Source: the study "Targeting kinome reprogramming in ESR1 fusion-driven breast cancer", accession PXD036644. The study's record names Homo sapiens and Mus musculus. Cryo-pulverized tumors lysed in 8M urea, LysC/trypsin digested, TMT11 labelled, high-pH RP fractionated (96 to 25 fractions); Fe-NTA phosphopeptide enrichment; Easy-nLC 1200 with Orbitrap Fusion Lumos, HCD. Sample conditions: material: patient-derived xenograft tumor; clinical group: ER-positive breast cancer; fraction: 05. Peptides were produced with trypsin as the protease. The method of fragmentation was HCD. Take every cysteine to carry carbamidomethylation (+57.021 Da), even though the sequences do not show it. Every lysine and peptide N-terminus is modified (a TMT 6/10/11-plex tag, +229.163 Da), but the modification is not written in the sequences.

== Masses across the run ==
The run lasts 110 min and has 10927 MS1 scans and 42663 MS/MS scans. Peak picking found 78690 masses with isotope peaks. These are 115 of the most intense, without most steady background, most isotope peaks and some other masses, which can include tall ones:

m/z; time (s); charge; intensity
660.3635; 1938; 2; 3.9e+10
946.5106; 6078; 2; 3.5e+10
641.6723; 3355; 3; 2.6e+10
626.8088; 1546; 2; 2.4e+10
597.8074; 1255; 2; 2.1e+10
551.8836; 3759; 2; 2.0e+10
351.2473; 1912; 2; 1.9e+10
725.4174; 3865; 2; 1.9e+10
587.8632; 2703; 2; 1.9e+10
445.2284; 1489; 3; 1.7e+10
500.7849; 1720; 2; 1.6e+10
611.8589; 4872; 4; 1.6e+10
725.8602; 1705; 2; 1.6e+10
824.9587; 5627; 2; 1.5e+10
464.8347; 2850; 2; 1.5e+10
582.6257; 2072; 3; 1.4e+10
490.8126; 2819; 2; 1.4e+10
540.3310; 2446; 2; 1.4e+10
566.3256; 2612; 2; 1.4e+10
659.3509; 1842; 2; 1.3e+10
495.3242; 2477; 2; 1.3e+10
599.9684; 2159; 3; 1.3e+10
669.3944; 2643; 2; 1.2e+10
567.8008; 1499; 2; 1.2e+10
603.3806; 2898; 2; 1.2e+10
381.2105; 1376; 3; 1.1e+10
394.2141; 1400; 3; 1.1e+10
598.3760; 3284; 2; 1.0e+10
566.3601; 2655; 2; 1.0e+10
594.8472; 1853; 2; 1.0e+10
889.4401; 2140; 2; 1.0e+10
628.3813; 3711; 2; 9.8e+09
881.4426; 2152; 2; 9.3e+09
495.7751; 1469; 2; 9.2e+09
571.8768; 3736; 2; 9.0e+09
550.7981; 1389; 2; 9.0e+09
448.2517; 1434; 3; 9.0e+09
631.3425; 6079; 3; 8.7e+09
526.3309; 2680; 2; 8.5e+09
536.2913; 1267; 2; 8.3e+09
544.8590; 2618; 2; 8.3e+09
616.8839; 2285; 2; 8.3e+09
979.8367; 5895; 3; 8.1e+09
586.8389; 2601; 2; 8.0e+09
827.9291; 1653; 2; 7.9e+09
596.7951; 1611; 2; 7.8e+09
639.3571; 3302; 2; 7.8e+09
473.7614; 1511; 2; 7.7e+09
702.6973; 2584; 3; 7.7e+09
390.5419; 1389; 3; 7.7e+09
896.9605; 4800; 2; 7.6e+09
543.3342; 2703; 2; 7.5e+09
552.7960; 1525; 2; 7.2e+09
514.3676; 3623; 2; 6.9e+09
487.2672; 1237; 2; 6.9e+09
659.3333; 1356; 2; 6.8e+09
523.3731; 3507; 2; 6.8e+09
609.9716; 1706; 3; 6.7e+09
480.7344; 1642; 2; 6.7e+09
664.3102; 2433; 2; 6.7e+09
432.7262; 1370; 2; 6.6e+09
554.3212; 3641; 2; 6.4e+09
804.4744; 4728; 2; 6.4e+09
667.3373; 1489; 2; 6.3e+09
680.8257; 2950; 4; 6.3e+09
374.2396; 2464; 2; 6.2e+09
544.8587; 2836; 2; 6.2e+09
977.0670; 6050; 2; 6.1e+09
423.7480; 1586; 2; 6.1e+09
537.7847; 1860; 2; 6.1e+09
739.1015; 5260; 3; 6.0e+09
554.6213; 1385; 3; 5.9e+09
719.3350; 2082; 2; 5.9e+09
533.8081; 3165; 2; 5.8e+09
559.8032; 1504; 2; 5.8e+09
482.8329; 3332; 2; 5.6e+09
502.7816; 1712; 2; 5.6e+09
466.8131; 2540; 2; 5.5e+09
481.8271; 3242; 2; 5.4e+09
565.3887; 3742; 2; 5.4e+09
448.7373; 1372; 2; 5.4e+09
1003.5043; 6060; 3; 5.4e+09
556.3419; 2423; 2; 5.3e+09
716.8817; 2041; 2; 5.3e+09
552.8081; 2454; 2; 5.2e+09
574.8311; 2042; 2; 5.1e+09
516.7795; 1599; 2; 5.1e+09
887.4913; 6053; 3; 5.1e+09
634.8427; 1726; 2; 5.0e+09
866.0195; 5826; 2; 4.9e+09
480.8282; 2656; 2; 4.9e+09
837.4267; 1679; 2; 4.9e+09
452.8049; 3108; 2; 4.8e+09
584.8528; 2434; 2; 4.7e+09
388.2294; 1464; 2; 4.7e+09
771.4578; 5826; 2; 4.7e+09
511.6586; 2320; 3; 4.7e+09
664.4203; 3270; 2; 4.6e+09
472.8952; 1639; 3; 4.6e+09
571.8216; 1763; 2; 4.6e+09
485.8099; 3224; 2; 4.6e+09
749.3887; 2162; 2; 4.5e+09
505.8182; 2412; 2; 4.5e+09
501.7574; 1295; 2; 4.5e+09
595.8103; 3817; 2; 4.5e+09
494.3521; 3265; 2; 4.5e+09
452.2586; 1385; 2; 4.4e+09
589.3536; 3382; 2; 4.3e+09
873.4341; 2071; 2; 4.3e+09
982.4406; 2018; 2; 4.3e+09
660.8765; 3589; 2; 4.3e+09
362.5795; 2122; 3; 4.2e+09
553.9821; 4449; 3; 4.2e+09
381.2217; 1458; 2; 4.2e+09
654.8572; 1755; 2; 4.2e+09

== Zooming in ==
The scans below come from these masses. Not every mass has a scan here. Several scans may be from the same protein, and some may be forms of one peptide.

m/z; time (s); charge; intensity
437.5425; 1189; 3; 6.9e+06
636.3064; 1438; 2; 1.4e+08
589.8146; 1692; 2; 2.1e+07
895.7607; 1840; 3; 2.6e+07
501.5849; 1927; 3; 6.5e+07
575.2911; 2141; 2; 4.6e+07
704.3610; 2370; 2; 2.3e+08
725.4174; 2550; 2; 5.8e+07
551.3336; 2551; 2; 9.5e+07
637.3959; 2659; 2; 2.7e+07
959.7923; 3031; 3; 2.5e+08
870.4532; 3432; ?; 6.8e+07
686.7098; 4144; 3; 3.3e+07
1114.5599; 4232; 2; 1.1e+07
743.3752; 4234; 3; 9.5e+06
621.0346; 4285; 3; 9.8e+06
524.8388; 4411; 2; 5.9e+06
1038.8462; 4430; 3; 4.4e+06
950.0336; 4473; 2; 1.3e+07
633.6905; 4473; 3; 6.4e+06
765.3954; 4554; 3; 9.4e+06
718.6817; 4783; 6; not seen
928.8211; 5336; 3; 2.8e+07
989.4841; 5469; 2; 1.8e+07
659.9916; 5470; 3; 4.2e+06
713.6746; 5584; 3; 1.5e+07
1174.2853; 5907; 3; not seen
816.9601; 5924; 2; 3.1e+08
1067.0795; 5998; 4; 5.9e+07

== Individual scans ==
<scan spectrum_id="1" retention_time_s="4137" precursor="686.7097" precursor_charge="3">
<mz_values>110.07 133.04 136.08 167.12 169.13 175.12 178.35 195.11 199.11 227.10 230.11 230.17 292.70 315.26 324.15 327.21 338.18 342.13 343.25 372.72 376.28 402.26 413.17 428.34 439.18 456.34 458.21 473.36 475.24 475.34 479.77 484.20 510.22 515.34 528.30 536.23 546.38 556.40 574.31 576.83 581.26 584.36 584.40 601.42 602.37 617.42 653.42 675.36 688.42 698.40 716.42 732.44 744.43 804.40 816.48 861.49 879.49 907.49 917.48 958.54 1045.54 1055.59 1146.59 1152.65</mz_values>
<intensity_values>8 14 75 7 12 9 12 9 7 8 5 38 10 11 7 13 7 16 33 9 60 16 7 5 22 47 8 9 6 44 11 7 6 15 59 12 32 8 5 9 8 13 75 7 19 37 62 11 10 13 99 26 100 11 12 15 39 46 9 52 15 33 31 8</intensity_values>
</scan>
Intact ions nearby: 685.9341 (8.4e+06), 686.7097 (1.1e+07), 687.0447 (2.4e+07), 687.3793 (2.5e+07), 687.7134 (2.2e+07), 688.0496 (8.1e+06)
Fragment matches: y1 = 175.12; y2 = 338.18; y3 = 475.24; y4 = 574.31; y5 = 675.36; y6 = 804.40; y7 = 917.48; y9 = 1045.54; y10 = 1146.59; b2 = 402.26; b3 = 515.34; b4 = 602.37; b5 = 716.42; y3-NH3 = 458.21; b4-H2O = 584.36; b5-H2O = 698.40; a5 = 688.42; internal TGA = 230.11; H immonium = 110.07; Y immonium = 136.08; whole tag = 230.17
Assignment: ATISNPVTGALETVHYR
How sure: near certain, 99%
Protein: Prolyl 4-hydroxylase subunit alpha-1 (P4ha1, Q60715, Mus musculus)
Another precursor seems to contribute: LLQCYPPPEDAAVK/3 at m/z 687.04, with y1 = 376.28; b2 = 456.34; y2 = 475.34; y3 = 546.38; b3 = 584.40; y4 = 617.42; y5 = 732.44; b4 = 744.43; y6 = 861.49; b5 = 907.49; y7 = 958.54; y8 = 1055.59; y9 = 1152.65

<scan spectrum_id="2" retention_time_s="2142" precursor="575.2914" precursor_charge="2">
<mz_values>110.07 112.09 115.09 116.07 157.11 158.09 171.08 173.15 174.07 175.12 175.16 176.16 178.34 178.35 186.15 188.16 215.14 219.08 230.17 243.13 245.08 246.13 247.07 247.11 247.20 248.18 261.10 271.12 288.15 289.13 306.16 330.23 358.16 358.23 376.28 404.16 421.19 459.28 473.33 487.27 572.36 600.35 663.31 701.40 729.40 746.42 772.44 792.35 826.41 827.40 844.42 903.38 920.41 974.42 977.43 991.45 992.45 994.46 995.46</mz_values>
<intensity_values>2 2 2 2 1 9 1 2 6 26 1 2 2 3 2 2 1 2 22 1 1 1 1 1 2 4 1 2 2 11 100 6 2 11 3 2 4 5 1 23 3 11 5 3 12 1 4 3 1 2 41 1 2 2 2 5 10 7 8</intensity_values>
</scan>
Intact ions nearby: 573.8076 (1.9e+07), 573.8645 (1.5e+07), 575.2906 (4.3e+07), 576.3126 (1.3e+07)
Fragment matches: y1 = 175.12; y2 = 306.16; y3 = 421.19; y5 = 663.31; y6 = 792.35; b1 = 358.23; b2 = 487.27; b3 = 600.35; b4 = 729.40; b5 = 844.42; y1-H2O = 157.11; y1-NH3 = 158.09; y2-H2O = 288.15; y2-NH3 = 289.13; y3-NH3 = 404.16; b5-H2O = 826.41; b5-NH3 = 827.40; a1 = 330.23; a2 = 459.28; a3 = 572.36; a4 = 701.40; internal EL-CO = 215.14; internal DM-CO = 219.08; internal EL = 243.13; internal ED = 245.08; internal DM = 247.07; internal LED = 358.16; R-NH3 immonium = 112.09; whole tag = 230.17
Assignment: QELEDMR
How sure: near certain, 99%
Protein: Coiled-coil domain-containing protein 91 (CCDC91, Q7Z6B0)

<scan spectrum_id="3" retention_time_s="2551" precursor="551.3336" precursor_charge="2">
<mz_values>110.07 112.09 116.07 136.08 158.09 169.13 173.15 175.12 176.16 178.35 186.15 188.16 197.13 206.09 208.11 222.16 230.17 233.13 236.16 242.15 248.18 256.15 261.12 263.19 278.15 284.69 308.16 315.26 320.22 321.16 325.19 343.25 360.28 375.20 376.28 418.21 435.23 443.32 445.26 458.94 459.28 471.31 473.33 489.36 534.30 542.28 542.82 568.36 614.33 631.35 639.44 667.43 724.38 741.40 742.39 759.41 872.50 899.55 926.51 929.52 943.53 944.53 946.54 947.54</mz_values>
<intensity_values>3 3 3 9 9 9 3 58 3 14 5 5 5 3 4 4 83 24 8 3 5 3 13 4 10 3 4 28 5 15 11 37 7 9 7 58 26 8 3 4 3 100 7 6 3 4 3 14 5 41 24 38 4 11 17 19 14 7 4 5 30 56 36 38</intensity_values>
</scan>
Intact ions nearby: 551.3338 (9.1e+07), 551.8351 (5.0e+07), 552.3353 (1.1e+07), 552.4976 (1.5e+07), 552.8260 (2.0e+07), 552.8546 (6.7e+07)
Fragment matches: y1 = 175.12; y3 = 435.23; y4 = 534.30; y5 = 631.35; y6 = 759.41; b1 = 343.25; b2 = 471.31; b3 = 568.36; b4 = 667.43; y1-NH3 = 158.09; y2-NH3 = 321.16; y3-NH3 = 418.21; y5-NH3 = 614.33; y6-NH3 = 742.39; a1 = 315.26; a2 = 443.32; a4 = 639.44; parent-NH3 2+ = 542.82; internal PV-CO = 169.13; internal PV = 197.13; internal PY-CO = 233.13; internal PY = 261.12; internal QPV = 325.19; R-NH3 immonium = 112.09; Y immonium = 136.08; whole tag = 230.17
Assignment: IQPVPYR
How sure: near certain, 99%
Protein: RCC1-like G exchanging factor-like protein (RCC1L, Q96I51)

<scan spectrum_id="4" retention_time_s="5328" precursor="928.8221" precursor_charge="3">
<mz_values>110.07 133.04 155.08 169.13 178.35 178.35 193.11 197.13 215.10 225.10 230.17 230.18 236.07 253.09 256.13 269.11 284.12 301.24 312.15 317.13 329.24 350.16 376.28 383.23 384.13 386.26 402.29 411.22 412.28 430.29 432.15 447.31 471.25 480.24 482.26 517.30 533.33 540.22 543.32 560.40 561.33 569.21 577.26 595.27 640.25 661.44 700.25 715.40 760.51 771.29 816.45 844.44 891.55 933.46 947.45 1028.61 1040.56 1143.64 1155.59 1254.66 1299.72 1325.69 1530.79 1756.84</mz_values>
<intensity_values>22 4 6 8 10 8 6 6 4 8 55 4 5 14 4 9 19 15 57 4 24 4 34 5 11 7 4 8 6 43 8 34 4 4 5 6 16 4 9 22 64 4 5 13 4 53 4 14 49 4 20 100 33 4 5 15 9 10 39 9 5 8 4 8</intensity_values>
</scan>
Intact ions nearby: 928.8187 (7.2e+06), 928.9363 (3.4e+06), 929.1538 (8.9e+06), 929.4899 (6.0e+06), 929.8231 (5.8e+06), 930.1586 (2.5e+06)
Fragment matches: y1 = 376.28; y2 = 447.31; y3 = 560.40; y4 = 661.44; y5 = 760.51; y6 = 891.55; y7 = 1028.61; y8 = 1143.64; y10 = 1299.72; y12 = 1530.79; b1 = 329.24; b2 = 430.29; b3 = 561.33; b5 = 715.40; b6 = 844.44; b8 = 1040.56; b9 = 1155.59; b10 = 1254.66; b11 = 1325.69; b15 = 1756.84; b16 2+ = 947.45; b2-H2O = 412.28; b3-H2O = 543.32; a1 = 301.24; a2 = 402.29; a3 = 533.33; a6 = 816.45; internal PG = 155.08; internal PV-CO = 169.13; internal PV = 197.13; internal VD = 215.10; internal DH-CO = 225.10; internal DH = 253.09; internal HM = 269.11; internal PGE = 284.12; internal PVD = 312.15; internal CGV = 317.13; internal DHM = 384.13; internal PVDV = 411.22; internal CGVD = 432.15; internal PGEPV = 480.24; internal PVDVA = 482.26; internal PGEPVD = 595.27; H immonium = 110.07; C(cam) immonium = 133.04; whole tag = 230.17
Assignment: VTMPGEPVDVACGVDHMVTLAK
How sure: near certain, 99%
Protein: RCC1-like G exchanging factor-like protein (RCC1L, Q96I51)

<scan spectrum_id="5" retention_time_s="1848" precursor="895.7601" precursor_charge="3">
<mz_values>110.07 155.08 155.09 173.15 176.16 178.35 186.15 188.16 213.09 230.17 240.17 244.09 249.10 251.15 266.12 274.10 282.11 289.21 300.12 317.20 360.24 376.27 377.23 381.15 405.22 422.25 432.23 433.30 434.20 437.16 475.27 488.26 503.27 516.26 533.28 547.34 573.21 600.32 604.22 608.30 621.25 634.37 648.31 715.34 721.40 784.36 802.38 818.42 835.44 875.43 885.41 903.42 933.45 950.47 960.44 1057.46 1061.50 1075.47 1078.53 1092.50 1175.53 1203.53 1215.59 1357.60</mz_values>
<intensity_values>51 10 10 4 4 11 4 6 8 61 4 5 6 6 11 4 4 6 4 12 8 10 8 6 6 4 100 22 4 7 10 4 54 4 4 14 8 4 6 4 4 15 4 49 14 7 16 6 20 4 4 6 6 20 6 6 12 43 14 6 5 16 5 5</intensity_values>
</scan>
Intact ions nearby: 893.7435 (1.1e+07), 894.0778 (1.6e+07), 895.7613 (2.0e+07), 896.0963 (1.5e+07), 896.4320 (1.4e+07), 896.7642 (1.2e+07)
Fragment matches: y1 = 376.27; y2 = 433.30; y3 = 547.34; y4 = 634.37; y5 = 721.40; y6 = 835.44; y7 = 950.47; y8 = 1078.53; y9 = 1215.59; y9 2+ = 608.30; b1 = 317.20; b2 = 432.23; b3 = 503.27; b4 = 600.32; b5 = 715.34; b6 = 802.38; b7 = 903.42; b8 = 960.44; b9 = 1075.47; b10 = 1203.53; b12 = 1357.60; y6-NH3 = 818.42; y7-NH3 = 933.45; y8-NH3 = 1061.50; b6-H2O = 784.36; b7-H2O = 885.41; b9-H2O = 1057.46; a1 = 289.21; a3 = 475.27; a7 = 875.43; a10 = 1175.53; internal PG = 155.08; internal PD = 213.09; internal DQ = 244.09; internal LH = 251.15; internal HQ = 266.12; internal TGD = 274.10; internal PDS-H2O = 282.11; internal PDS = 300.12; internal HQD = 381.15; internal PGLH = 405.22; internal PGLHQ = 533.28; internal PDSTGD = 573.21; internal PGLHQD = 648.31; H immonium = 110.07; whole tag = 230.17
Assignment: SDAPDSTGDQPGLHQDNSSNGK
How sure: near certain, 99%
Protein: Transcription intermediary factor 1-alpha (TRIM24, O15164)

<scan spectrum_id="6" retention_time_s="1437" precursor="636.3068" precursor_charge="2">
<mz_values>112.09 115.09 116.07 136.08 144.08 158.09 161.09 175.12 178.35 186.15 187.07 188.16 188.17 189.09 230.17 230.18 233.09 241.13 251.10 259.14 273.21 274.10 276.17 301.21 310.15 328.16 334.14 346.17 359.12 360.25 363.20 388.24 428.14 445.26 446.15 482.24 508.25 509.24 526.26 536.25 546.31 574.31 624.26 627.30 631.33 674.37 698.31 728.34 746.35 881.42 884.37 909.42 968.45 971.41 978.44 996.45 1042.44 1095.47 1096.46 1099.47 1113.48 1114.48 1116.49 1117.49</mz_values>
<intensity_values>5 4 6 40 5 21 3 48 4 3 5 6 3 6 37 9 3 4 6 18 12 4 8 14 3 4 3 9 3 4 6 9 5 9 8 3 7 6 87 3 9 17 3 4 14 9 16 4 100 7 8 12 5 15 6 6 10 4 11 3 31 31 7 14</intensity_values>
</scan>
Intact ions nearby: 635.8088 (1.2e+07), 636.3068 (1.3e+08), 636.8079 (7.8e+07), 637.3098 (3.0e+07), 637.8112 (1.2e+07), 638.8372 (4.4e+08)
Fragment matches: y1 = 175.12; y2 = 276.17; y3 = 363.20; y4 = 526.26; y6 = 698.31; y8 = 884.37; y9 = 971.41; b1 = 301.21; b2 = 388.24; b3 = 445.26; b4 = 574.31; b5 = 631.33; b6 = 746.35; b7 = 909.42; b8 = 996.45; y1-NH3 = 158.09; y2-NH3 = 259.14; y3-NH3 = 346.17; y4-H2O = 508.25; y4-NH3 = 509.24; y5-NH3 = 624.26; b6-H2O = 728.34; b8-H2O = 978.44; a1 = 273.21; a2 = 360.25; a4 = 546.31; a7 = 881.42; a8 = 968.45; parent-H2O 2+ = 627.30; internal ST-CO = 161.09; internal GE = 187.07; internal ST = 189.09; internal YS-H2O = 233.09; internal YS = 251.10; internal SGE = 274.10; internal GEGD = 359.12; R-NH3 immonium = 112.09; Y immonium = 136.08; whole tag = 230.17
Assignment: ASGEGDYSTR
How sure: near certain, 99%
Protein: Prolyl 4-hydroxylase subunit alpha-1 (P4ha1, Q60715, Mus musculus)

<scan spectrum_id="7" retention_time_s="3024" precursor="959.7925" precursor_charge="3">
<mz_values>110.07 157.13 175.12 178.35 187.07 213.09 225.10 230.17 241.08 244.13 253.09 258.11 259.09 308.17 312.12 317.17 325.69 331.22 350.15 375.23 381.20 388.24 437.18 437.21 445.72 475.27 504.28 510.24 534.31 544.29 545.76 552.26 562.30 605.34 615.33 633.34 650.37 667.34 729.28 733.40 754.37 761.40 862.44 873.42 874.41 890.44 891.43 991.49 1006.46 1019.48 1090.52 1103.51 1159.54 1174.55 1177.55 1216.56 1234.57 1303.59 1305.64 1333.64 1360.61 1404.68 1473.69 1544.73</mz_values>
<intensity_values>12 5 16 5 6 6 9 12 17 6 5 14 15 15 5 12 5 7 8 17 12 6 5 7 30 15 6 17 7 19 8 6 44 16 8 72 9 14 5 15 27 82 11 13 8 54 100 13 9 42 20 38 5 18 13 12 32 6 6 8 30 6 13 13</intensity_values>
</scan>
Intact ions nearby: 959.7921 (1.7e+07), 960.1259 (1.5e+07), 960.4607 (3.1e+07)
Fragment matches: y1 = 175.12; y3 = 375.23; y4 = 504.28; y5 = 667.34; y6 = 754.37; y7 = 891.43; y8 = 1006.46; y9 = 1103.51; y9 2+ = 552.26; y10 = 1174.55; y11 = 1303.59; y12 = 1360.61; y13 = 1473.69; y14 = 1544.73; b1 = 331.22; b2 = 388.24; b3 = 475.27; b4 = 562.30; b5 = 633.34; b6 = 761.40; b7 = 890.44; b8 = 1019.48; b9 = 1090.52; b10 = 1177.55; b11 = 1234.57; b12 = 1333.64; b13 = 1404.68; y4-NH3 2+ = 244.13; y7-NH3 = 874.41; y7-H2O 2+ = 437.21; b4-H2O = 544.29; b5-H2O = 615.33; b7-NH3 = 873.42; b10-H2O = 1159.54; b11-H2O = 1216.56; a4 = 534.31; a5 = 605.34; a6 = 733.40; a7 = 862.44; a8 = 991.49; a12 = 1305.64; internal GE = 187.07; internal PD = 213.09; internal HS = 225.10; internal EE-H2O = 241.08; internal DH = 253.09; internal QE = 258.11; internal EE = 259.09; internal PDH = 350.15; internal PDHS = 437.18; internal PDHSYE = 729.28; H immonium = 110.07; whole tag = 230.17
Assignment: TGSSAQEEASGVALGEAPDHSYESLR
How sure: near certain, 99%
Protein: Delta(3,5)-Delta(2,4)-dienoyl-CoA isomerase, mitochondrial (ECH1, Q13011)

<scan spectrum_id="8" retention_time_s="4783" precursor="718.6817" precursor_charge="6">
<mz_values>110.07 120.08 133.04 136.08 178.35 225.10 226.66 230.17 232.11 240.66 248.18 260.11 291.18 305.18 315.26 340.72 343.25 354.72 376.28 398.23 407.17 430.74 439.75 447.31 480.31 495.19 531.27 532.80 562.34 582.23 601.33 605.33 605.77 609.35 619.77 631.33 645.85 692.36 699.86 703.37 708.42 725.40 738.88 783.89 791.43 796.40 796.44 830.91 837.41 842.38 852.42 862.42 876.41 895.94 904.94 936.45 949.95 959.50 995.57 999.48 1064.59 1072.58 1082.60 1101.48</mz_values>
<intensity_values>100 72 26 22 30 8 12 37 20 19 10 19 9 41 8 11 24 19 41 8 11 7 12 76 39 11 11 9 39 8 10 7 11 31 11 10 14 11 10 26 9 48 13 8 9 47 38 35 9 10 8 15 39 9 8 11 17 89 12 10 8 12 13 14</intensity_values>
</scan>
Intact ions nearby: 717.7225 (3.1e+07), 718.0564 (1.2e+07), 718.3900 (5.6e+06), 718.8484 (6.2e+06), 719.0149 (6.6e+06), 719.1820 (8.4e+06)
Fragment matches: y1 = 376.28; y2 = 447.31; y3 = 562.34; y4 = 725.40; y5 = 796.44; y6 = 959.50; y7 = 1072.58; y12 2+ = 783.89; y13 2+ = 852.42; y14 2+ = 895.94; b1 = 343.25; b2 = 480.31; b2 2+ = 240.66; b3 = 609.35; b3 2+ = 305.18; b4 = 708.42; b4 2+ = 354.72; b5 2+ = 398.23; b7 = 995.57; b8 = 1082.60; b10 2+ = 645.85; b11 2+ = 703.37; b12 2+ = 738.88; b13 2+ = 796.40; b13 3+ = 531.27; b14 2+ = 876.41; b15 2+ = 949.95; b16 2+ = 999.48; b6-H2O 2+ = 439.75; b8-H2O = 1064.59; b8-H2O 2+ = 532.80; b9-H2O 2+ = 601.33; a1 = 315.26; internal SH = 225.10; internal VC-CO = 232.11; internal VC = 260.11; internal CFV = 407.17; H immonium = 110.07; F immonium = 120.08; C(cam) immonium = 133.04; Y immonium = 136.08; whole tag = 230.17
Assignment: IHEVSTVSHADADCFVCVFLSHGEGNHIYAYDAK
How sure: near certain, 99%
Protein: Caspase-6 (CASP6, P55212)

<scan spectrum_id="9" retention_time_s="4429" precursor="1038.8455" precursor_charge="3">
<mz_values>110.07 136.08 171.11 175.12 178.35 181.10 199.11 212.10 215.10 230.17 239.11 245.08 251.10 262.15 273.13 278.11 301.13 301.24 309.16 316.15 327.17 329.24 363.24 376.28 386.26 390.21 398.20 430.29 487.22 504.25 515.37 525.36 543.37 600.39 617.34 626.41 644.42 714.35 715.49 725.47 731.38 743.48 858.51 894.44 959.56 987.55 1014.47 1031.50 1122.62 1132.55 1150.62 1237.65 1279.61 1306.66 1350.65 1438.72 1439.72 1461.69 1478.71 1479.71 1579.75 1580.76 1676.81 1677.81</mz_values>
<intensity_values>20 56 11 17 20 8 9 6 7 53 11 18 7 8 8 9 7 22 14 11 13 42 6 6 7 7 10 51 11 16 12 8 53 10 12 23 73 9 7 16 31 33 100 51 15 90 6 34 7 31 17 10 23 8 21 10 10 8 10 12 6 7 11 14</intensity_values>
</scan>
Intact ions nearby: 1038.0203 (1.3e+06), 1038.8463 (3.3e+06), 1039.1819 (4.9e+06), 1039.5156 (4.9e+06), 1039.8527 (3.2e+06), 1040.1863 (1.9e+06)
Fragment matches: y1 = 175.12; y2 = 262.15; y3 = 390.21; y4 = 504.25; y5 = 617.34; y6 = 731.38; y7 = 894.44; y8 = 1031.50; y9 = 1132.55; y10 = 1279.61; y11 = 1350.65; y12 = 1478.71; y13 = 1579.75; y14 = 1676.81; b1 = 329.24; b2 = 430.29; b3 = 543.37; b4 = 644.42; b5 = 743.48; b6 = 858.51; b7 = 987.55; b8 = 1150.62; b9 = 1237.65; b11 = 1438.72; y4-NH3 = 487.22; y6-NH3 = 714.35; y8-NH3 = 1014.47; y12-NH3 = 1461.69; b3-H2O = 525.36; b4-H2O = 626.41; b5-H2O = 725.47; b10-H2O = 1306.66; a1 = 301.24; a3 = 515.37; a5 = 715.49; a7 = 959.56; a8 = 1122.62; internal PT-CO = 171.11; internal PT-H2O = 181.10; internal PT = 199.11; internal NP = 212.10; internal VD = 215.10; internal TH = 239.11; internal DE = 245.08; internal YS = 251.10; internal HY-CO = 273.13; internal YN = 278.11; internal HY = 301.13; internal PTQ-H2O = 309.16; internal TVD = 316.15; internal PTQ = 327.17; internal PTQA = 398.20; H immonium = 110.07; Y immonium = 136.08; whole tag = 230.17; b11 isotope = 1439.72; y12 isotope = 1479.71; y13 isotope = 1580.76; y14 isotope = 1677.81
Assignment: VTITVDEYSSNPTQAFTHYNINQSR
How sure: near certain, 99%
Protein: Metallophosphoesterase MPPED2 (MPPED2, Q15777)

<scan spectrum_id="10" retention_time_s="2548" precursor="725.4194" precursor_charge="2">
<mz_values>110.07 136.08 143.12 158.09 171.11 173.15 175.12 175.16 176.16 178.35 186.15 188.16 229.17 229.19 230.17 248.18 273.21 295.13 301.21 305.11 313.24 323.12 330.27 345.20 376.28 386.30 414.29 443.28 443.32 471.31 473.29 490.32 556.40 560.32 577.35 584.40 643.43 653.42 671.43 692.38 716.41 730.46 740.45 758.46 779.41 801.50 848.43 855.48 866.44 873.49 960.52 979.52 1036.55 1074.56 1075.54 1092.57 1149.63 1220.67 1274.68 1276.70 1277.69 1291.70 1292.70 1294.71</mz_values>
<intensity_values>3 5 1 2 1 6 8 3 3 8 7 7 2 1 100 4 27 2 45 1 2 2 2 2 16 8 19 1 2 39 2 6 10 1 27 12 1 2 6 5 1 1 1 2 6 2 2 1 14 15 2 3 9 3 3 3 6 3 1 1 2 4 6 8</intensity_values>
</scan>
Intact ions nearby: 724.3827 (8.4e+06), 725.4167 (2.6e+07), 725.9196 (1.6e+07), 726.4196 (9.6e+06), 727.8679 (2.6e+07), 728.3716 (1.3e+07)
Fragment matches: y1 = 376.28; y2 = 490.32; y3 = 577.35; y4 = 692.38; y5 = 779.41; y6 = 866.44; y7 = 979.52; y8 = 1036.55; y9 = 1149.63; b1 = 301.21; b2 = 414.29; b3 = 471.31; b4 = 584.40; b5 = 671.43; b6 = 758.46; b7 = 873.49; b8 = 960.52; b9 = 1074.56; y2-NH3 = 473.29; y3-NH3 = 560.32; y6-H2O = 848.43; b5-H2O = 653.42; b6-H2O = 740.45; b7-H2O = 855.48; a1 = 273.21; a2 = 386.30; a3 = 443.32; a4 = 556.40; a5 = 643.43; a6 = 730.46; parent-H2O 2+ = 716.41; internal LG-CO = 143.12; internal LG = 171.11; whole tag = 230.17
Assignment: ALGISSDSNK
How sure: near certain, 99%
Protein: Triple functional domain protein (TRIO, O75962)

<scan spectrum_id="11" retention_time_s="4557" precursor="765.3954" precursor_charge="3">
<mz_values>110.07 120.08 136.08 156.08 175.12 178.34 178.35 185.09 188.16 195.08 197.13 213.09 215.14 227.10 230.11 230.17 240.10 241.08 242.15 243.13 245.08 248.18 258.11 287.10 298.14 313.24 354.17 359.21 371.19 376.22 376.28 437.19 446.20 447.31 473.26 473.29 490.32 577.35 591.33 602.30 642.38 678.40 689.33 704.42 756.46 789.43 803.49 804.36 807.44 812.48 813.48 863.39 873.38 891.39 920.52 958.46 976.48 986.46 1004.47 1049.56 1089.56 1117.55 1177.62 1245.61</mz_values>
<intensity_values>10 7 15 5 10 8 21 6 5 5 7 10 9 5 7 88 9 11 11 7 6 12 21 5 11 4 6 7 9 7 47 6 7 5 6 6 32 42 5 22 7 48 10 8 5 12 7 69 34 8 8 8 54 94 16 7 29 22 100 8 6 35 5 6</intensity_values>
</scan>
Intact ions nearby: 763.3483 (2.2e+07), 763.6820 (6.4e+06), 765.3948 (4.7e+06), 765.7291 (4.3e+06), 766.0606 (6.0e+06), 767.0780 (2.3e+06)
Fragment matches: y1 = 376.28; y2 = 490.32; y3 = 577.35; y4 = 678.40; y5 = 807.44; y6 = 920.52; y7 = 1049.56; y8 = 1177.62; b1 = 359.21; b2 = 473.26; b3 = 602.30; b4 = 689.33; b5 = 804.36; b6 = 891.39; b7 = 1004.47; b8 = 1117.55; b9 = 1245.61; y2-NH3 = 473.29; y5-H2O = 789.43; b6-H2O = 873.38; b7-H2O = 986.46; a6 = 863.39; a7 = 976.48; a8 = 1089.56; internal EL-CO = 215.14; internal QE-CO = 230.11; internal QE-H2O = 240.10; internal IQ = 242.15; internal EL = 243.13; internal QE = 258.11; internal IQE = 371.19; whole tag = 230.17
Assignment: ENESDSLIQELETSNK
How sure: near certain, 99%
Protein: Kinesin-like protein KIF20B (KIF20B, Q96Q89)

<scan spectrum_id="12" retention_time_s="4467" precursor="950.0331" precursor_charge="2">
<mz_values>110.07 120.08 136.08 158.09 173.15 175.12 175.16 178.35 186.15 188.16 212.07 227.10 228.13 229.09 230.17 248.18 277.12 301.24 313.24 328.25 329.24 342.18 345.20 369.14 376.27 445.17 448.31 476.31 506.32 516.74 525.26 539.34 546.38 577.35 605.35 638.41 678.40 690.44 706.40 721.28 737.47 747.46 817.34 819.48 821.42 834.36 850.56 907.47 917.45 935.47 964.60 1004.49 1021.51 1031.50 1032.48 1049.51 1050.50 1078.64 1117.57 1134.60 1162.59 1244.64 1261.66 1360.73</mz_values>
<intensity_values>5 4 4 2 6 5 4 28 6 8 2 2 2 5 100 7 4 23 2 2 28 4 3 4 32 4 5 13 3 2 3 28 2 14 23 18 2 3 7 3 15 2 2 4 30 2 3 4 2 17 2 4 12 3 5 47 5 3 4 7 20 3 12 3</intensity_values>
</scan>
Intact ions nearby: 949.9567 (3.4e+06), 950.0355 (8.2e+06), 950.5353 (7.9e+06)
Fragment matches: y1 = 376.27; y2 = 539.34; y3 = 638.41; y4 = 737.47; y5 = 850.56; y6 = 964.60; y7 = 1078.64; b1 = 329.24; b2 = 476.31; b3 = 605.35; b4 = 706.40; b5 = 821.42; b6 = 935.47; b7 = 1049.51; b8 = 1162.59; b9 = 1261.66; b10 = 1360.73; b6-H2O = 917.45; b7-H2O = 1031.50; b7-NH3 = 1032.48; b9-NH3 = 1244.64; a1 = 301.24; a2 = 448.31; a3 = 577.35; a4 = 678.40; a6 = 907.47; a7 = 1021.51; a8 = 1134.60; internal NI = 228.13; internal NN = 229.09; internal FE = 277.12; internal NNI = 342.18; internal TDNN = 445.17; F immonium = 120.08; Y immonium = 136.08; whole tag = 230.17
Assignment: VFETDNNIVVYK
How sure: near certain, 99%
Protein: 6-pyruvoyl tetrahydrobiopterin synthase (Pts, Q9R1Z7, Mus musculus)

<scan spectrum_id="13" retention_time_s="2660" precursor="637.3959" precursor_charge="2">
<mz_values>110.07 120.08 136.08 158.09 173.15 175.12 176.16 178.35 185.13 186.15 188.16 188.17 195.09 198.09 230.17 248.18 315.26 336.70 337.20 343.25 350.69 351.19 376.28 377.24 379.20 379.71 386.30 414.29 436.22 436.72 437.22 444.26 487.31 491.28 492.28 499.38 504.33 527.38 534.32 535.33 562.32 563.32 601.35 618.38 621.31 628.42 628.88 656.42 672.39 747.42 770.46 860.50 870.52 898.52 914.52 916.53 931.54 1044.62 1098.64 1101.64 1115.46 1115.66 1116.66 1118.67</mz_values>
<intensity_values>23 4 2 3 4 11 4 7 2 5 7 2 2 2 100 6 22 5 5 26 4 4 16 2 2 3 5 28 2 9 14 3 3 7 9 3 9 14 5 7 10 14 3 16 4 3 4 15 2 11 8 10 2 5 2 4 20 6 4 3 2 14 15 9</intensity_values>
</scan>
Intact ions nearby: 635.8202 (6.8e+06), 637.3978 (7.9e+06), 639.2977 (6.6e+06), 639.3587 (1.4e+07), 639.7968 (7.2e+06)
Fragment matches: y1 = 376.28; y2 = 504.33; y3 = 618.38; y4 = 747.42; y5 = 860.50; y6 = 931.54; b1 = 343.25; b2 = 414.29; b3 = 527.38; b4 = 656.42; b5 = 770.46; b6 = 898.52; y2-NH3 = 487.31; y3-NH3 = 601.35; y6-NH3 = 914.52; a1 = 315.26; a2 = 386.30; a3 = 499.38; a4 = 628.42; a6 = 870.52; parent-NH3 2+ = 628.88; whole tag = 230.17
Assignment: IALENQK
How sure: near certain, 99%
Protein: Syntaxin-4 (Stx4, P70452, Mus musculus)

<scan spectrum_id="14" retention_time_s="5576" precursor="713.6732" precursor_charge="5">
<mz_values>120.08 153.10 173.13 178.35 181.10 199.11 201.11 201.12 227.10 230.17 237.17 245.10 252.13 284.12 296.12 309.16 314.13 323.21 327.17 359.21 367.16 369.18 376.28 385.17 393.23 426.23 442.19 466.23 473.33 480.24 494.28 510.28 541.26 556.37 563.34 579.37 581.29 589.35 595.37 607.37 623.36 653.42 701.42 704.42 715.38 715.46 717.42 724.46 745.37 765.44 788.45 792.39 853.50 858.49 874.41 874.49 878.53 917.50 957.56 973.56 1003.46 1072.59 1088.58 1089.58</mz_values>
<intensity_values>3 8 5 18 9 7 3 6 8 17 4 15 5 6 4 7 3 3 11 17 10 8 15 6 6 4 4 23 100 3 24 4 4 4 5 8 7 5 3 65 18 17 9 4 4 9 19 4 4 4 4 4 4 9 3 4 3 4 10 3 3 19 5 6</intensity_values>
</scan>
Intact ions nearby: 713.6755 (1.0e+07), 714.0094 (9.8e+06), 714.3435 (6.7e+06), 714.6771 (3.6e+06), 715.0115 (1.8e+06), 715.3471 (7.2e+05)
Fragment matches: none
Assignment: unidentified

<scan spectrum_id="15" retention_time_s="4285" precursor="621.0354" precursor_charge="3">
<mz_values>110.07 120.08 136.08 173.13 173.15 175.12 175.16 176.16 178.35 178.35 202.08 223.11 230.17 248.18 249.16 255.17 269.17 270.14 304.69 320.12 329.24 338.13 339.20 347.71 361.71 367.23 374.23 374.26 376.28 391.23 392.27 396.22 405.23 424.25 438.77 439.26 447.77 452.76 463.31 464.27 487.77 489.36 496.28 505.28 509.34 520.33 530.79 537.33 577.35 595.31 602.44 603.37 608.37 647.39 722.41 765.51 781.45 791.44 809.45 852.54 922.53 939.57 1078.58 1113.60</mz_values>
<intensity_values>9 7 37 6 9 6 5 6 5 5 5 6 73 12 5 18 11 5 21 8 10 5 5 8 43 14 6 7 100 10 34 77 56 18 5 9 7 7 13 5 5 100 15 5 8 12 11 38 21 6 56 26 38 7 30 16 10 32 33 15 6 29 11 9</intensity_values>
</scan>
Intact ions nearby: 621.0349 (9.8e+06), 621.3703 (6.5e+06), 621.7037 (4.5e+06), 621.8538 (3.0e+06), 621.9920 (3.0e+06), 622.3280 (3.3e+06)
Fragment matches: y1 = 376.28; y2 = 489.36; y3 = 602.44; y4 = 765.51; y5 = 852.54; y6 = 939.57; b1 = 367.23; b2 = 424.25; b3 = 537.33; b3 2+ = 269.17; b4 = 608.37; b4 2+ = 304.69; b5 = 722.41; b5 2+ = 361.71; b6 = 809.45; b6 2+ = 405.23; b7 = 922.53; b8 2+ = 505.28; b6-H2O = 791.44; b6-H2O 2+ = 396.22; b7-H2O 2+ = 452.76; b8-H2O 2+ = 496.28; b9-H2O = 1078.58; a3 = 509.34; a6 = 781.45; internal NS = 202.08; internal SSY-H2O = 320.12; internal SSY = 338.13; H immonium = 110.07; Y immonium = 136.08; whole tag = 230.17
Assignment: HGLANSISSYLIK
How sure: near certain, 99%
Protein: Triple functional domain protein (TRIO, O75962) (or a close relative)

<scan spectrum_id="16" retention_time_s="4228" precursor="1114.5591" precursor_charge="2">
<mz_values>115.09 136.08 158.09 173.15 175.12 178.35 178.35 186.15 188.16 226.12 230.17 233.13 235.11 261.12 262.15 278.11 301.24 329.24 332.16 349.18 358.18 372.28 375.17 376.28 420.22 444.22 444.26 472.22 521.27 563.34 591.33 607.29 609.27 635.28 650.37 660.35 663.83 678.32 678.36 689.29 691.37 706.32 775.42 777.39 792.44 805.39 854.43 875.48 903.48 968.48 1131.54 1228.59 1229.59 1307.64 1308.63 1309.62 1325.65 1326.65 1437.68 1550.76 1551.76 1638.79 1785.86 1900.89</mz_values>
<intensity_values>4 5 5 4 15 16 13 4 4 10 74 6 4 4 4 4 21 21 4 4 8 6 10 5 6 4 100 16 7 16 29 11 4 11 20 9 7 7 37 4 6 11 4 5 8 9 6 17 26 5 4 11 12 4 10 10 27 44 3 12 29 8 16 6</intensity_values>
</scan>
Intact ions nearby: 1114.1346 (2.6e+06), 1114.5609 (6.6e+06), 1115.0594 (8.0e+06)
Fragment matches: y1 = 175.12; y2 = 262.15; y3 = 349.18; y4 = 420.22; y5 = 521.27; y7 = 691.37; y8 = 854.43; y9 = 968.48; y10 = 1131.54; y11 = 1228.59; y12 = 1325.65; y14 = 1550.76; b1 = 329.24; b2 = 444.26; b3 = 591.33; b4 = 678.36; b5 = 775.42; b6 = 903.48; y1-NH3 = 158.09; y3-NH3 = 332.16; y12-H2O = 1307.64; y12-NH3 = 1308.63; b4-H2O = 660.35; a1 = 301.24; a3 = 563.34; a4 = 650.37; a6 = 875.48; internal PQ = 226.12; internal PY-CO = 233.13; internal FS = 235.11; internal PY = 261.12; internal YN = 278.11; internal PPY = 358.18; internal PYN = 375.17; internal PPYN = 472.22; internal PYNYA = 609.27; internal PPYNY = 635.28; internal PPYNYA = 706.32; Y immonium = 136.08; whole tag = 230.17; y11 isotope = 1229.59; y12-NH3 isotope = 1309.62
Assignment: VDFSPQPPYNYAVTASSR
How sure: near certain, 99%
Protein: U3 small nucleolar RNA-associated protein 15 homolog (UTP15, Q8TED0)

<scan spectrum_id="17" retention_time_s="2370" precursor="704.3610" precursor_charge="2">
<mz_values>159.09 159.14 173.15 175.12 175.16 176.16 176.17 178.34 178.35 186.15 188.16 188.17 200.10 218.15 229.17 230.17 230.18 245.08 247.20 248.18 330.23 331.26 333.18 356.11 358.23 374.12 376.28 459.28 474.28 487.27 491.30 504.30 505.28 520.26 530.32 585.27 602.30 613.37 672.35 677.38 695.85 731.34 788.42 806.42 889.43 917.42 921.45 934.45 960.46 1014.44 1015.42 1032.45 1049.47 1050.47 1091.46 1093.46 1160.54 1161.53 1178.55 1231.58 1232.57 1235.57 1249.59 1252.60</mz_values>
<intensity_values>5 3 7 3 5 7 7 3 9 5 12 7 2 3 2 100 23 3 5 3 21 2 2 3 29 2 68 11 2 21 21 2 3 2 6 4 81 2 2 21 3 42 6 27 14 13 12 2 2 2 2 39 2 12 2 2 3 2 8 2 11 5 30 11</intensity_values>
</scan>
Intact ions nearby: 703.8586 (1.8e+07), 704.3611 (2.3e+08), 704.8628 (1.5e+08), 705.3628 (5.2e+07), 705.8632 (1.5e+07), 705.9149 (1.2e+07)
Fragment matches: y1 = 376.28; y2 = 491.30; y3 = 677.38; y4 = 806.42; y5 = 921.45; b1 = 358.23; b2 = 487.27; b3 = 602.30; b4 = 731.34; b5 = 917.42; b6 = 1032.45; y2-NH3 = 474.28; y4-H2O = 788.42; b3-NH3 = 585.27; b6-H2O = 1014.44; b6-NH3 = 1015.42; a1 = 330.23; a2 = 459.28; a5 = 889.43; parent-NH3 2+ = 695.85; internal ED = 245.08; internal EDE-H2O = 356.11; internal EDE = 374.12; W immonium = 159.09; whole tag = 230.17
Assignment: QEDEWDK
How sure: near certain, 99%
Protein: Prolyl 4-hydroxylase subunit alpha-1 (P4ha1, Q60715, Mus musculus)

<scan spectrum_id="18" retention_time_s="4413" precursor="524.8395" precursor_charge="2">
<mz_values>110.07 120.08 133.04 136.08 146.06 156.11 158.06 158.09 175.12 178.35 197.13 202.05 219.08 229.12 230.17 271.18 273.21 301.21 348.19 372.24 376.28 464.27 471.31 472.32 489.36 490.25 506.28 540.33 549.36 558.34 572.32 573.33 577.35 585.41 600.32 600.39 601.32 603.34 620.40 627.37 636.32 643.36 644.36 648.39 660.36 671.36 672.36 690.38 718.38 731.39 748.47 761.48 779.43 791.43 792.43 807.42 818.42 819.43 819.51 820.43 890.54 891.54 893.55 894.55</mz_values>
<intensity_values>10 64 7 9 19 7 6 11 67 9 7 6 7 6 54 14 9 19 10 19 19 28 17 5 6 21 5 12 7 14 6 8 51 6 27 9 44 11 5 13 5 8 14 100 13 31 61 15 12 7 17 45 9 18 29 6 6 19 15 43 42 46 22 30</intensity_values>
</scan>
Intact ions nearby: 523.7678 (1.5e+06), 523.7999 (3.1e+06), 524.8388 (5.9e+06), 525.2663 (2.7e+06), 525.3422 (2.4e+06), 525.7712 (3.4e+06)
Fragment matches: y1 = 175.12; y4 = 472.32; y5 = 585.41; y6 = 748.47; b1 = 301.21; b2 = 464.27; b3 = 577.35; b4 = 648.39; b5 = 761.48; y1-NH3 = 158.09; y2-NH3 = 271.18; a1 = 273.21; a3 = 549.36; a4 = 620.40; internal YLA = 348.19; Y immonium = 136.08; whole tag = 230.17
Assignment: AYLALLR
How sure: near certain, 99%
Protein: RNA pseudouridylate synthase domain-containing protein 1 (RPUSD1, Q9UJJ7)

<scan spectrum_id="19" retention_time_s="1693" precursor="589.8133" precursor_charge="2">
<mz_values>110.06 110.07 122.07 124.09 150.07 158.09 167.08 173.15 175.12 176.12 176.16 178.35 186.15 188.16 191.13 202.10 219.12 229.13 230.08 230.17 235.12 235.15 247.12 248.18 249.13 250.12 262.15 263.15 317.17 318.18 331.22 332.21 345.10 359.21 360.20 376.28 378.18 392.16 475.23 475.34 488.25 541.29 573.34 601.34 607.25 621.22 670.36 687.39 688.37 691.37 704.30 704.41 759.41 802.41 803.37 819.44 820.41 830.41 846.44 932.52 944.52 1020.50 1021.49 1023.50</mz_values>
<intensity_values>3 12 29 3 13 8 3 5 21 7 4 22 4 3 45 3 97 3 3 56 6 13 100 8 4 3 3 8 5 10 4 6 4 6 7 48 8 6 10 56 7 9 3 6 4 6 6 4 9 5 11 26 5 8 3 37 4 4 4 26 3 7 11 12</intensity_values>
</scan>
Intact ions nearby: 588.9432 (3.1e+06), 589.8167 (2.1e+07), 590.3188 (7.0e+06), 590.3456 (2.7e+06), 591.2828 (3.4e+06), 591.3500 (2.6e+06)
Fragment matches: y1 = 175.12; y7 = 691.37; y8 = 820.41; b1 = 359.21; b2 = 488.25; b3 = 601.34; b4 = 688.37; b5 = 759.41; b6 = 846.44; y1-NH3 = 158.09; y2-NH3 = 229.13; y4-NH3 2+ = 202.10; y8-H2O = 802.41; b4-H2O = 670.36; a1 = 331.22; a3 = 573.34; whole tag = 230.17
Assignment: EELSASSAR
How sure: very likely, 90%
Protein: Kinesin-like protein KIF20B (KIF20B, Q96Q89)

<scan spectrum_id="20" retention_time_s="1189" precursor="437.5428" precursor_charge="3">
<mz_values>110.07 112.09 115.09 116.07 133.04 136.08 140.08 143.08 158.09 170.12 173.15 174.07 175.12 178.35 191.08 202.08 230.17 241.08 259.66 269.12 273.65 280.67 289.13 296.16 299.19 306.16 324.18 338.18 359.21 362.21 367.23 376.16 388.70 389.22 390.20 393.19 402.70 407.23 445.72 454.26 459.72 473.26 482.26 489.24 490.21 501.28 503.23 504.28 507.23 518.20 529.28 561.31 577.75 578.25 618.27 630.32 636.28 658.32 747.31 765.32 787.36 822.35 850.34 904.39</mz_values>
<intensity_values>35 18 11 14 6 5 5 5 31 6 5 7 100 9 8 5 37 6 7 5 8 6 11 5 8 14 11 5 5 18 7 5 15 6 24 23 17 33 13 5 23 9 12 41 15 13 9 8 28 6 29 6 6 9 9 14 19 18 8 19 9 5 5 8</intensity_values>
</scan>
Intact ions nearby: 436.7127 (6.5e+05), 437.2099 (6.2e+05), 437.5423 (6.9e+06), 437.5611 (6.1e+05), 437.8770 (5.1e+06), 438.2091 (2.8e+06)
Fragment matches: y1 = 175.12; y2 = 306.16; y3 = 393.19; y4 = 507.23; y5 = 636.28; y6 = 765.32; b1 = 390.20; b2 2+ = 273.65; b3 2+ = 338.18; b4 2+ = 402.70; b5 2+ = 459.72; b6 2+ = 503.23; y1-NH3 = 158.09; y2-NH3 = 289.13; y3-NH3 = 376.16; y4-NH3 = 490.21; y5-H2O = 618.27; y6-H2O = 747.31; y7-NH3 = 904.39; b2-NH3 = 529.28; b3-NH3 = 658.32; b4-NH3 = 787.36; a1 = 362.21; internal NS = 202.08; R-NH3 immonium = 112.09; C(cam) immonium = 133.04; whole tag = 230.17
Assignment: CREENSMR
How sure: near certain, 99%
Protein: Leucine-rich repeat protein SHOC-2 (SHOC2, Q9UQ13)

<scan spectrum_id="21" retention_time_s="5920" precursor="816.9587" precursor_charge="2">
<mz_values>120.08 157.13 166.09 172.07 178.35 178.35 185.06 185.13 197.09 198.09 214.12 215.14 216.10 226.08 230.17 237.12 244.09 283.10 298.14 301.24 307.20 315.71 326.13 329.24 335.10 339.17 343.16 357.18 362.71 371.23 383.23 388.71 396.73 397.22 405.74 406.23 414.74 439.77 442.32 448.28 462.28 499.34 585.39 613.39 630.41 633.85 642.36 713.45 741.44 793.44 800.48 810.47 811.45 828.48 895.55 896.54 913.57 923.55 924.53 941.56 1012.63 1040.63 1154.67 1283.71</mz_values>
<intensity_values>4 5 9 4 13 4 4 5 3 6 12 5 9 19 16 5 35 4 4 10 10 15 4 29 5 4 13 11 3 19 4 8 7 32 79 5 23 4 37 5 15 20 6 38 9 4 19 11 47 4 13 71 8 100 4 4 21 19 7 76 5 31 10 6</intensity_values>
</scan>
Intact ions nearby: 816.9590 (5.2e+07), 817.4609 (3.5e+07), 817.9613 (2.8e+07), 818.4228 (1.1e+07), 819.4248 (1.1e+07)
Fragment matches: y1 = 166.09; y2 = 237.12; b1 = 329.24; b2 = 442.32; b3 = 499.34; b4 = 613.39; b5 = 741.44; b6 = 828.48; b7 = 941.56; b8 = 1040.63; b9 = 1154.67; b10 = 1283.71; b6-H2O = 810.47; b6-NH3 = 811.45; b7-H2O = 923.55; b7-NH3 = 924.53; a1 = 301.24; a4 = 585.39; a5 = 713.45; a6 = 800.48; a7 = 913.57; a8 = 1012.63; internal LA-CO = 157.13; internal GN = 172.07; internal LA = 185.13; internal QS-H2O = 198.09; internal VN = 214.12; internal QS = 216.10; internal NE-H2O = 226.08; internal NE = 244.09; internal NEL-H2O = 339.17; internal VNE = 343.16; internal NEL = 357.18; F immonium = 120.08; whole tag = 230.17
Assignment: VIGNQSLVNELAF
How sure: near certain, 99%
Protein: Delta(3,5)-Delta(2,4)-dienoyl-CoA isomerase, mitochondrial (ECH1, Q13011)

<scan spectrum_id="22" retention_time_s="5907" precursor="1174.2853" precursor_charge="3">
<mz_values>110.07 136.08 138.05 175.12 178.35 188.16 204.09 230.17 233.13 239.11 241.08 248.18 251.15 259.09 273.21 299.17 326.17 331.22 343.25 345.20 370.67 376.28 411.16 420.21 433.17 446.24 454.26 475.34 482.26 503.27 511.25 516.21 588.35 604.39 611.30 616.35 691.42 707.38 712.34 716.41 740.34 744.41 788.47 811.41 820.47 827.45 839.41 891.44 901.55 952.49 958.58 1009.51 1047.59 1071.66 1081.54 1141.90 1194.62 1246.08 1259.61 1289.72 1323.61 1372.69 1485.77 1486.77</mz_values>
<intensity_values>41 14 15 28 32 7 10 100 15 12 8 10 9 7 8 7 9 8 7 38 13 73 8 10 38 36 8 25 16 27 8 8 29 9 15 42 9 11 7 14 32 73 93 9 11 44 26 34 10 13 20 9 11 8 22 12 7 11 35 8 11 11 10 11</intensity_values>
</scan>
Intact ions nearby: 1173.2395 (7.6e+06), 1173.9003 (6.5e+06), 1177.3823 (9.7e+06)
Fragment matches: y1 = 376.28; y2 = 475.34; y3 = 604.39; y4 = 691.42; y5 = 788.47; y6 = 901.55; y7 = 958.58; y8 = 1071.66; b1 = 331.22; b2 = 446.24; b3 = 503.27; b4 = 616.35; b5 = 744.41; b6 = 891.44; b10 = 1323.61; b6-CH4SO = 827.45; b10-CH4SO = 1259.61; b11-CH4SO = 1372.69; b12-CH4SO = 1485.77; a4 = 588.35; a5 = 716.41; internal HT = 239.11; internal LH = 251.15; internal GIQ = 299.17; internal HTGD = 411.16; internal PYGD = 433.17; H immonium = 110.07; Y immonium = 136.08; whole tag = 230.17; b12-CH4SO isotope = 1486.77
Assignment: TDGIQM[Oxidation]PYGDILLHTGDFTELGLPSEVK
How sure: very likely, 90%
Protein: Metallophosphoesterase MPPED2 (MPPED2, Q15777)

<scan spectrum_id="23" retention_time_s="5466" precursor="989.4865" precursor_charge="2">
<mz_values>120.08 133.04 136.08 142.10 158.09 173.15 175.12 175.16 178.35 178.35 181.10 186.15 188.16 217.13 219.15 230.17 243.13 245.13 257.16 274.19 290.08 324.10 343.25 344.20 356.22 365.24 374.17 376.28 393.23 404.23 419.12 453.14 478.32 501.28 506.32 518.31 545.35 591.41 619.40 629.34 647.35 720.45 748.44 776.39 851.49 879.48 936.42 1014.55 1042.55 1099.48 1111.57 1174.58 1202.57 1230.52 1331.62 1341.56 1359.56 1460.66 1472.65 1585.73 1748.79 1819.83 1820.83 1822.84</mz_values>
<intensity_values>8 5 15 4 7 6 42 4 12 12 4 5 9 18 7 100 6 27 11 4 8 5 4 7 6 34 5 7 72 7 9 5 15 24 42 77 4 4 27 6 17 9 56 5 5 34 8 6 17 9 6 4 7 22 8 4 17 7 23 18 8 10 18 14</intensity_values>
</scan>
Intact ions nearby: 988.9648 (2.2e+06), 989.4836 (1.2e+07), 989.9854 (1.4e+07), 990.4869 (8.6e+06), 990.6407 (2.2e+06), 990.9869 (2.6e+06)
Fragment matches: y1 = 175.12; y2 = 274.19; y4 = 518.31; y5 = 647.35; y6 = 776.39; y7 = 936.42; y8 = 1099.48; y9 = 1230.52; y10 = 1359.56; y11 = 1472.65; y12 = 1585.73; b1 = 393.23; b2 = 506.32; b3 = 619.40; b4 = 748.44; b5 = 879.48; b6 = 1042.55; b7 = 1202.57; b8 = 1331.62; b9 = 1460.66; y1-NH3 = 158.09; y2-NH3 = 257.16; y3-NH3 = 404.23; y4-NH3 = 501.28; y5-H2O = 629.34; y10-H2O = 1341.56; a1 = 365.24; a2 = 478.32; a3 = 591.41; a4 = 720.45; a5 = 851.49; a6 = 1014.55; a7 = 1174.58; internal PF-CO = 217.13; internal LE = 243.13; internal PF = 245.13; internal CE = 290.08; internal YC = 324.10; internal PFV = 344.20; internal ILE = 356.22; internal LEM = 374.17; internal CEE = 419.12; internal YCE = 453.14; F immonium = 120.08; C(cam) immonium = 133.04; Y immonium = 136.08; whole tag = 230.17
Assignment: YILEMYCEEPFVR
How sure: near certain, 99%
Protein: Pseudouridylate synthase 1 homolog (PUS1, Q9Y606)

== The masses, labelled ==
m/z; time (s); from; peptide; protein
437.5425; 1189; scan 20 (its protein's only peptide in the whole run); CREENSMR; SHOC2 (rests on one peptide)
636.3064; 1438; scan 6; ASGEGDYSTR; P4ha1
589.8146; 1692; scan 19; EELSASSAR; KIF20B
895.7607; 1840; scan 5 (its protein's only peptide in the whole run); SDAPDSTGDQPGLHQDNSSNGK; TRIM24 (rests on one peptide)
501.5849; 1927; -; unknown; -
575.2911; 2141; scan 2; QELEDMR; CCDC91
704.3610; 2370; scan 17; QEDEWDK; P4ha1
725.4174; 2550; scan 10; ALGISSDSNK; TRIO
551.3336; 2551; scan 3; IQPVPYR; RCC1L
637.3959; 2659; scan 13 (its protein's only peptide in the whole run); IALENQK; Stx4 (rests on one peptide)
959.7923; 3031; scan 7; TGSSAQEEASGVALGEAPDHSYESLR; ECH1
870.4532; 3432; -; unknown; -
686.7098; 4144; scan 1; ATISNPVTGALETVHYR; P4ha1
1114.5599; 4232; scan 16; VDFSPQPPYNYAVTASSR; UTP15
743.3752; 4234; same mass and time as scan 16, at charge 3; VDFSPQPPYNYAVTASSR; UTP15
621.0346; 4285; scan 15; HGLANSISSYLIK; TRIO (or a close relative)
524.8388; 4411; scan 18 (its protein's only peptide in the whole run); AYLALLR; RPUSD1 (rests on one peptide)
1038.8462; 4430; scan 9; VTITVDEYSSNPTQAFTHYNINQSR; MPPED2
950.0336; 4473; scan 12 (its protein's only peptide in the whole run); VFETDNNIVVYK; Pts (rests on one peptide)
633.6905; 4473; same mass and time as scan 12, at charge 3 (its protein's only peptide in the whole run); VFETDNNIVVYK; Pts (rests on one peptide)
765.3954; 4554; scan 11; ENESDSLIQELETSNK; KIF20B
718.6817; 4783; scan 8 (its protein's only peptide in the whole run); IHEVSTVSHADADCFVCVFLSHGEGNHIYAYDAK; CASP6 (rests on one peptide)
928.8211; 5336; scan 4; VTMPGEPVDVACGVDHMVTLAK; RCC1L
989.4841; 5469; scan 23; YILEMYCEEPFVR; PUS1
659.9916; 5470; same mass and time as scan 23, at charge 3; YILEMYCEEPFVR; PUS1
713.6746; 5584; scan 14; unknown; -
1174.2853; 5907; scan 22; TDGIQM[Oxidation]PYGDILLHTGDFTELGLPSEVK; MPPED2
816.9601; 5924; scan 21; VIGNQSLVNELAF; ECH1
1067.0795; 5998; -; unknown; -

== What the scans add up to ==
- Scans 1, 6 and 17: 3 peptides of Prolyl 4-hydroxylase subunit alpha-1 (P4ha1, Q60715, Mus musculus). These scans cover residues 328-334, 363-379 and 490-499 of its 534 residues.
- Scans 3 and 4: 2 peptides of RCC1-like G exchanging factor-like protein (RCC1L, Q96I51). These scans cover residues 96-102 and 440-461 of its 464 residues.
- Scans 7 and 21: 2 peptides of Delta(3,5)-Delta(2,4)-dienoyl-CoA isomerase, mitochondrial (ECH1, Q13011). These scans cover residues 34-59 and 215-227 of its 328 residues.
- Scans 9 and 22: 2 peptides of Metallophosphoesterase MPPED2 (MPPED2, Q15777). These scans cover residues 11-35 and 70-97 of its 294 residues.
- Scans 10 and 15: 2 peptides of Triple functional domain protein (TRIO, O75962). These scans cover residues 1245-1254 and 1412-1424 of its 3097 residues. 1 of the peptides could also come from a close relative.
- Scans 11 and 19: 2 peptides of Kinesin-like protein KIF20B (KIF20B, Q96Q89). These scans cover residues 742-757 and 1262-1270 of its 1820 residues.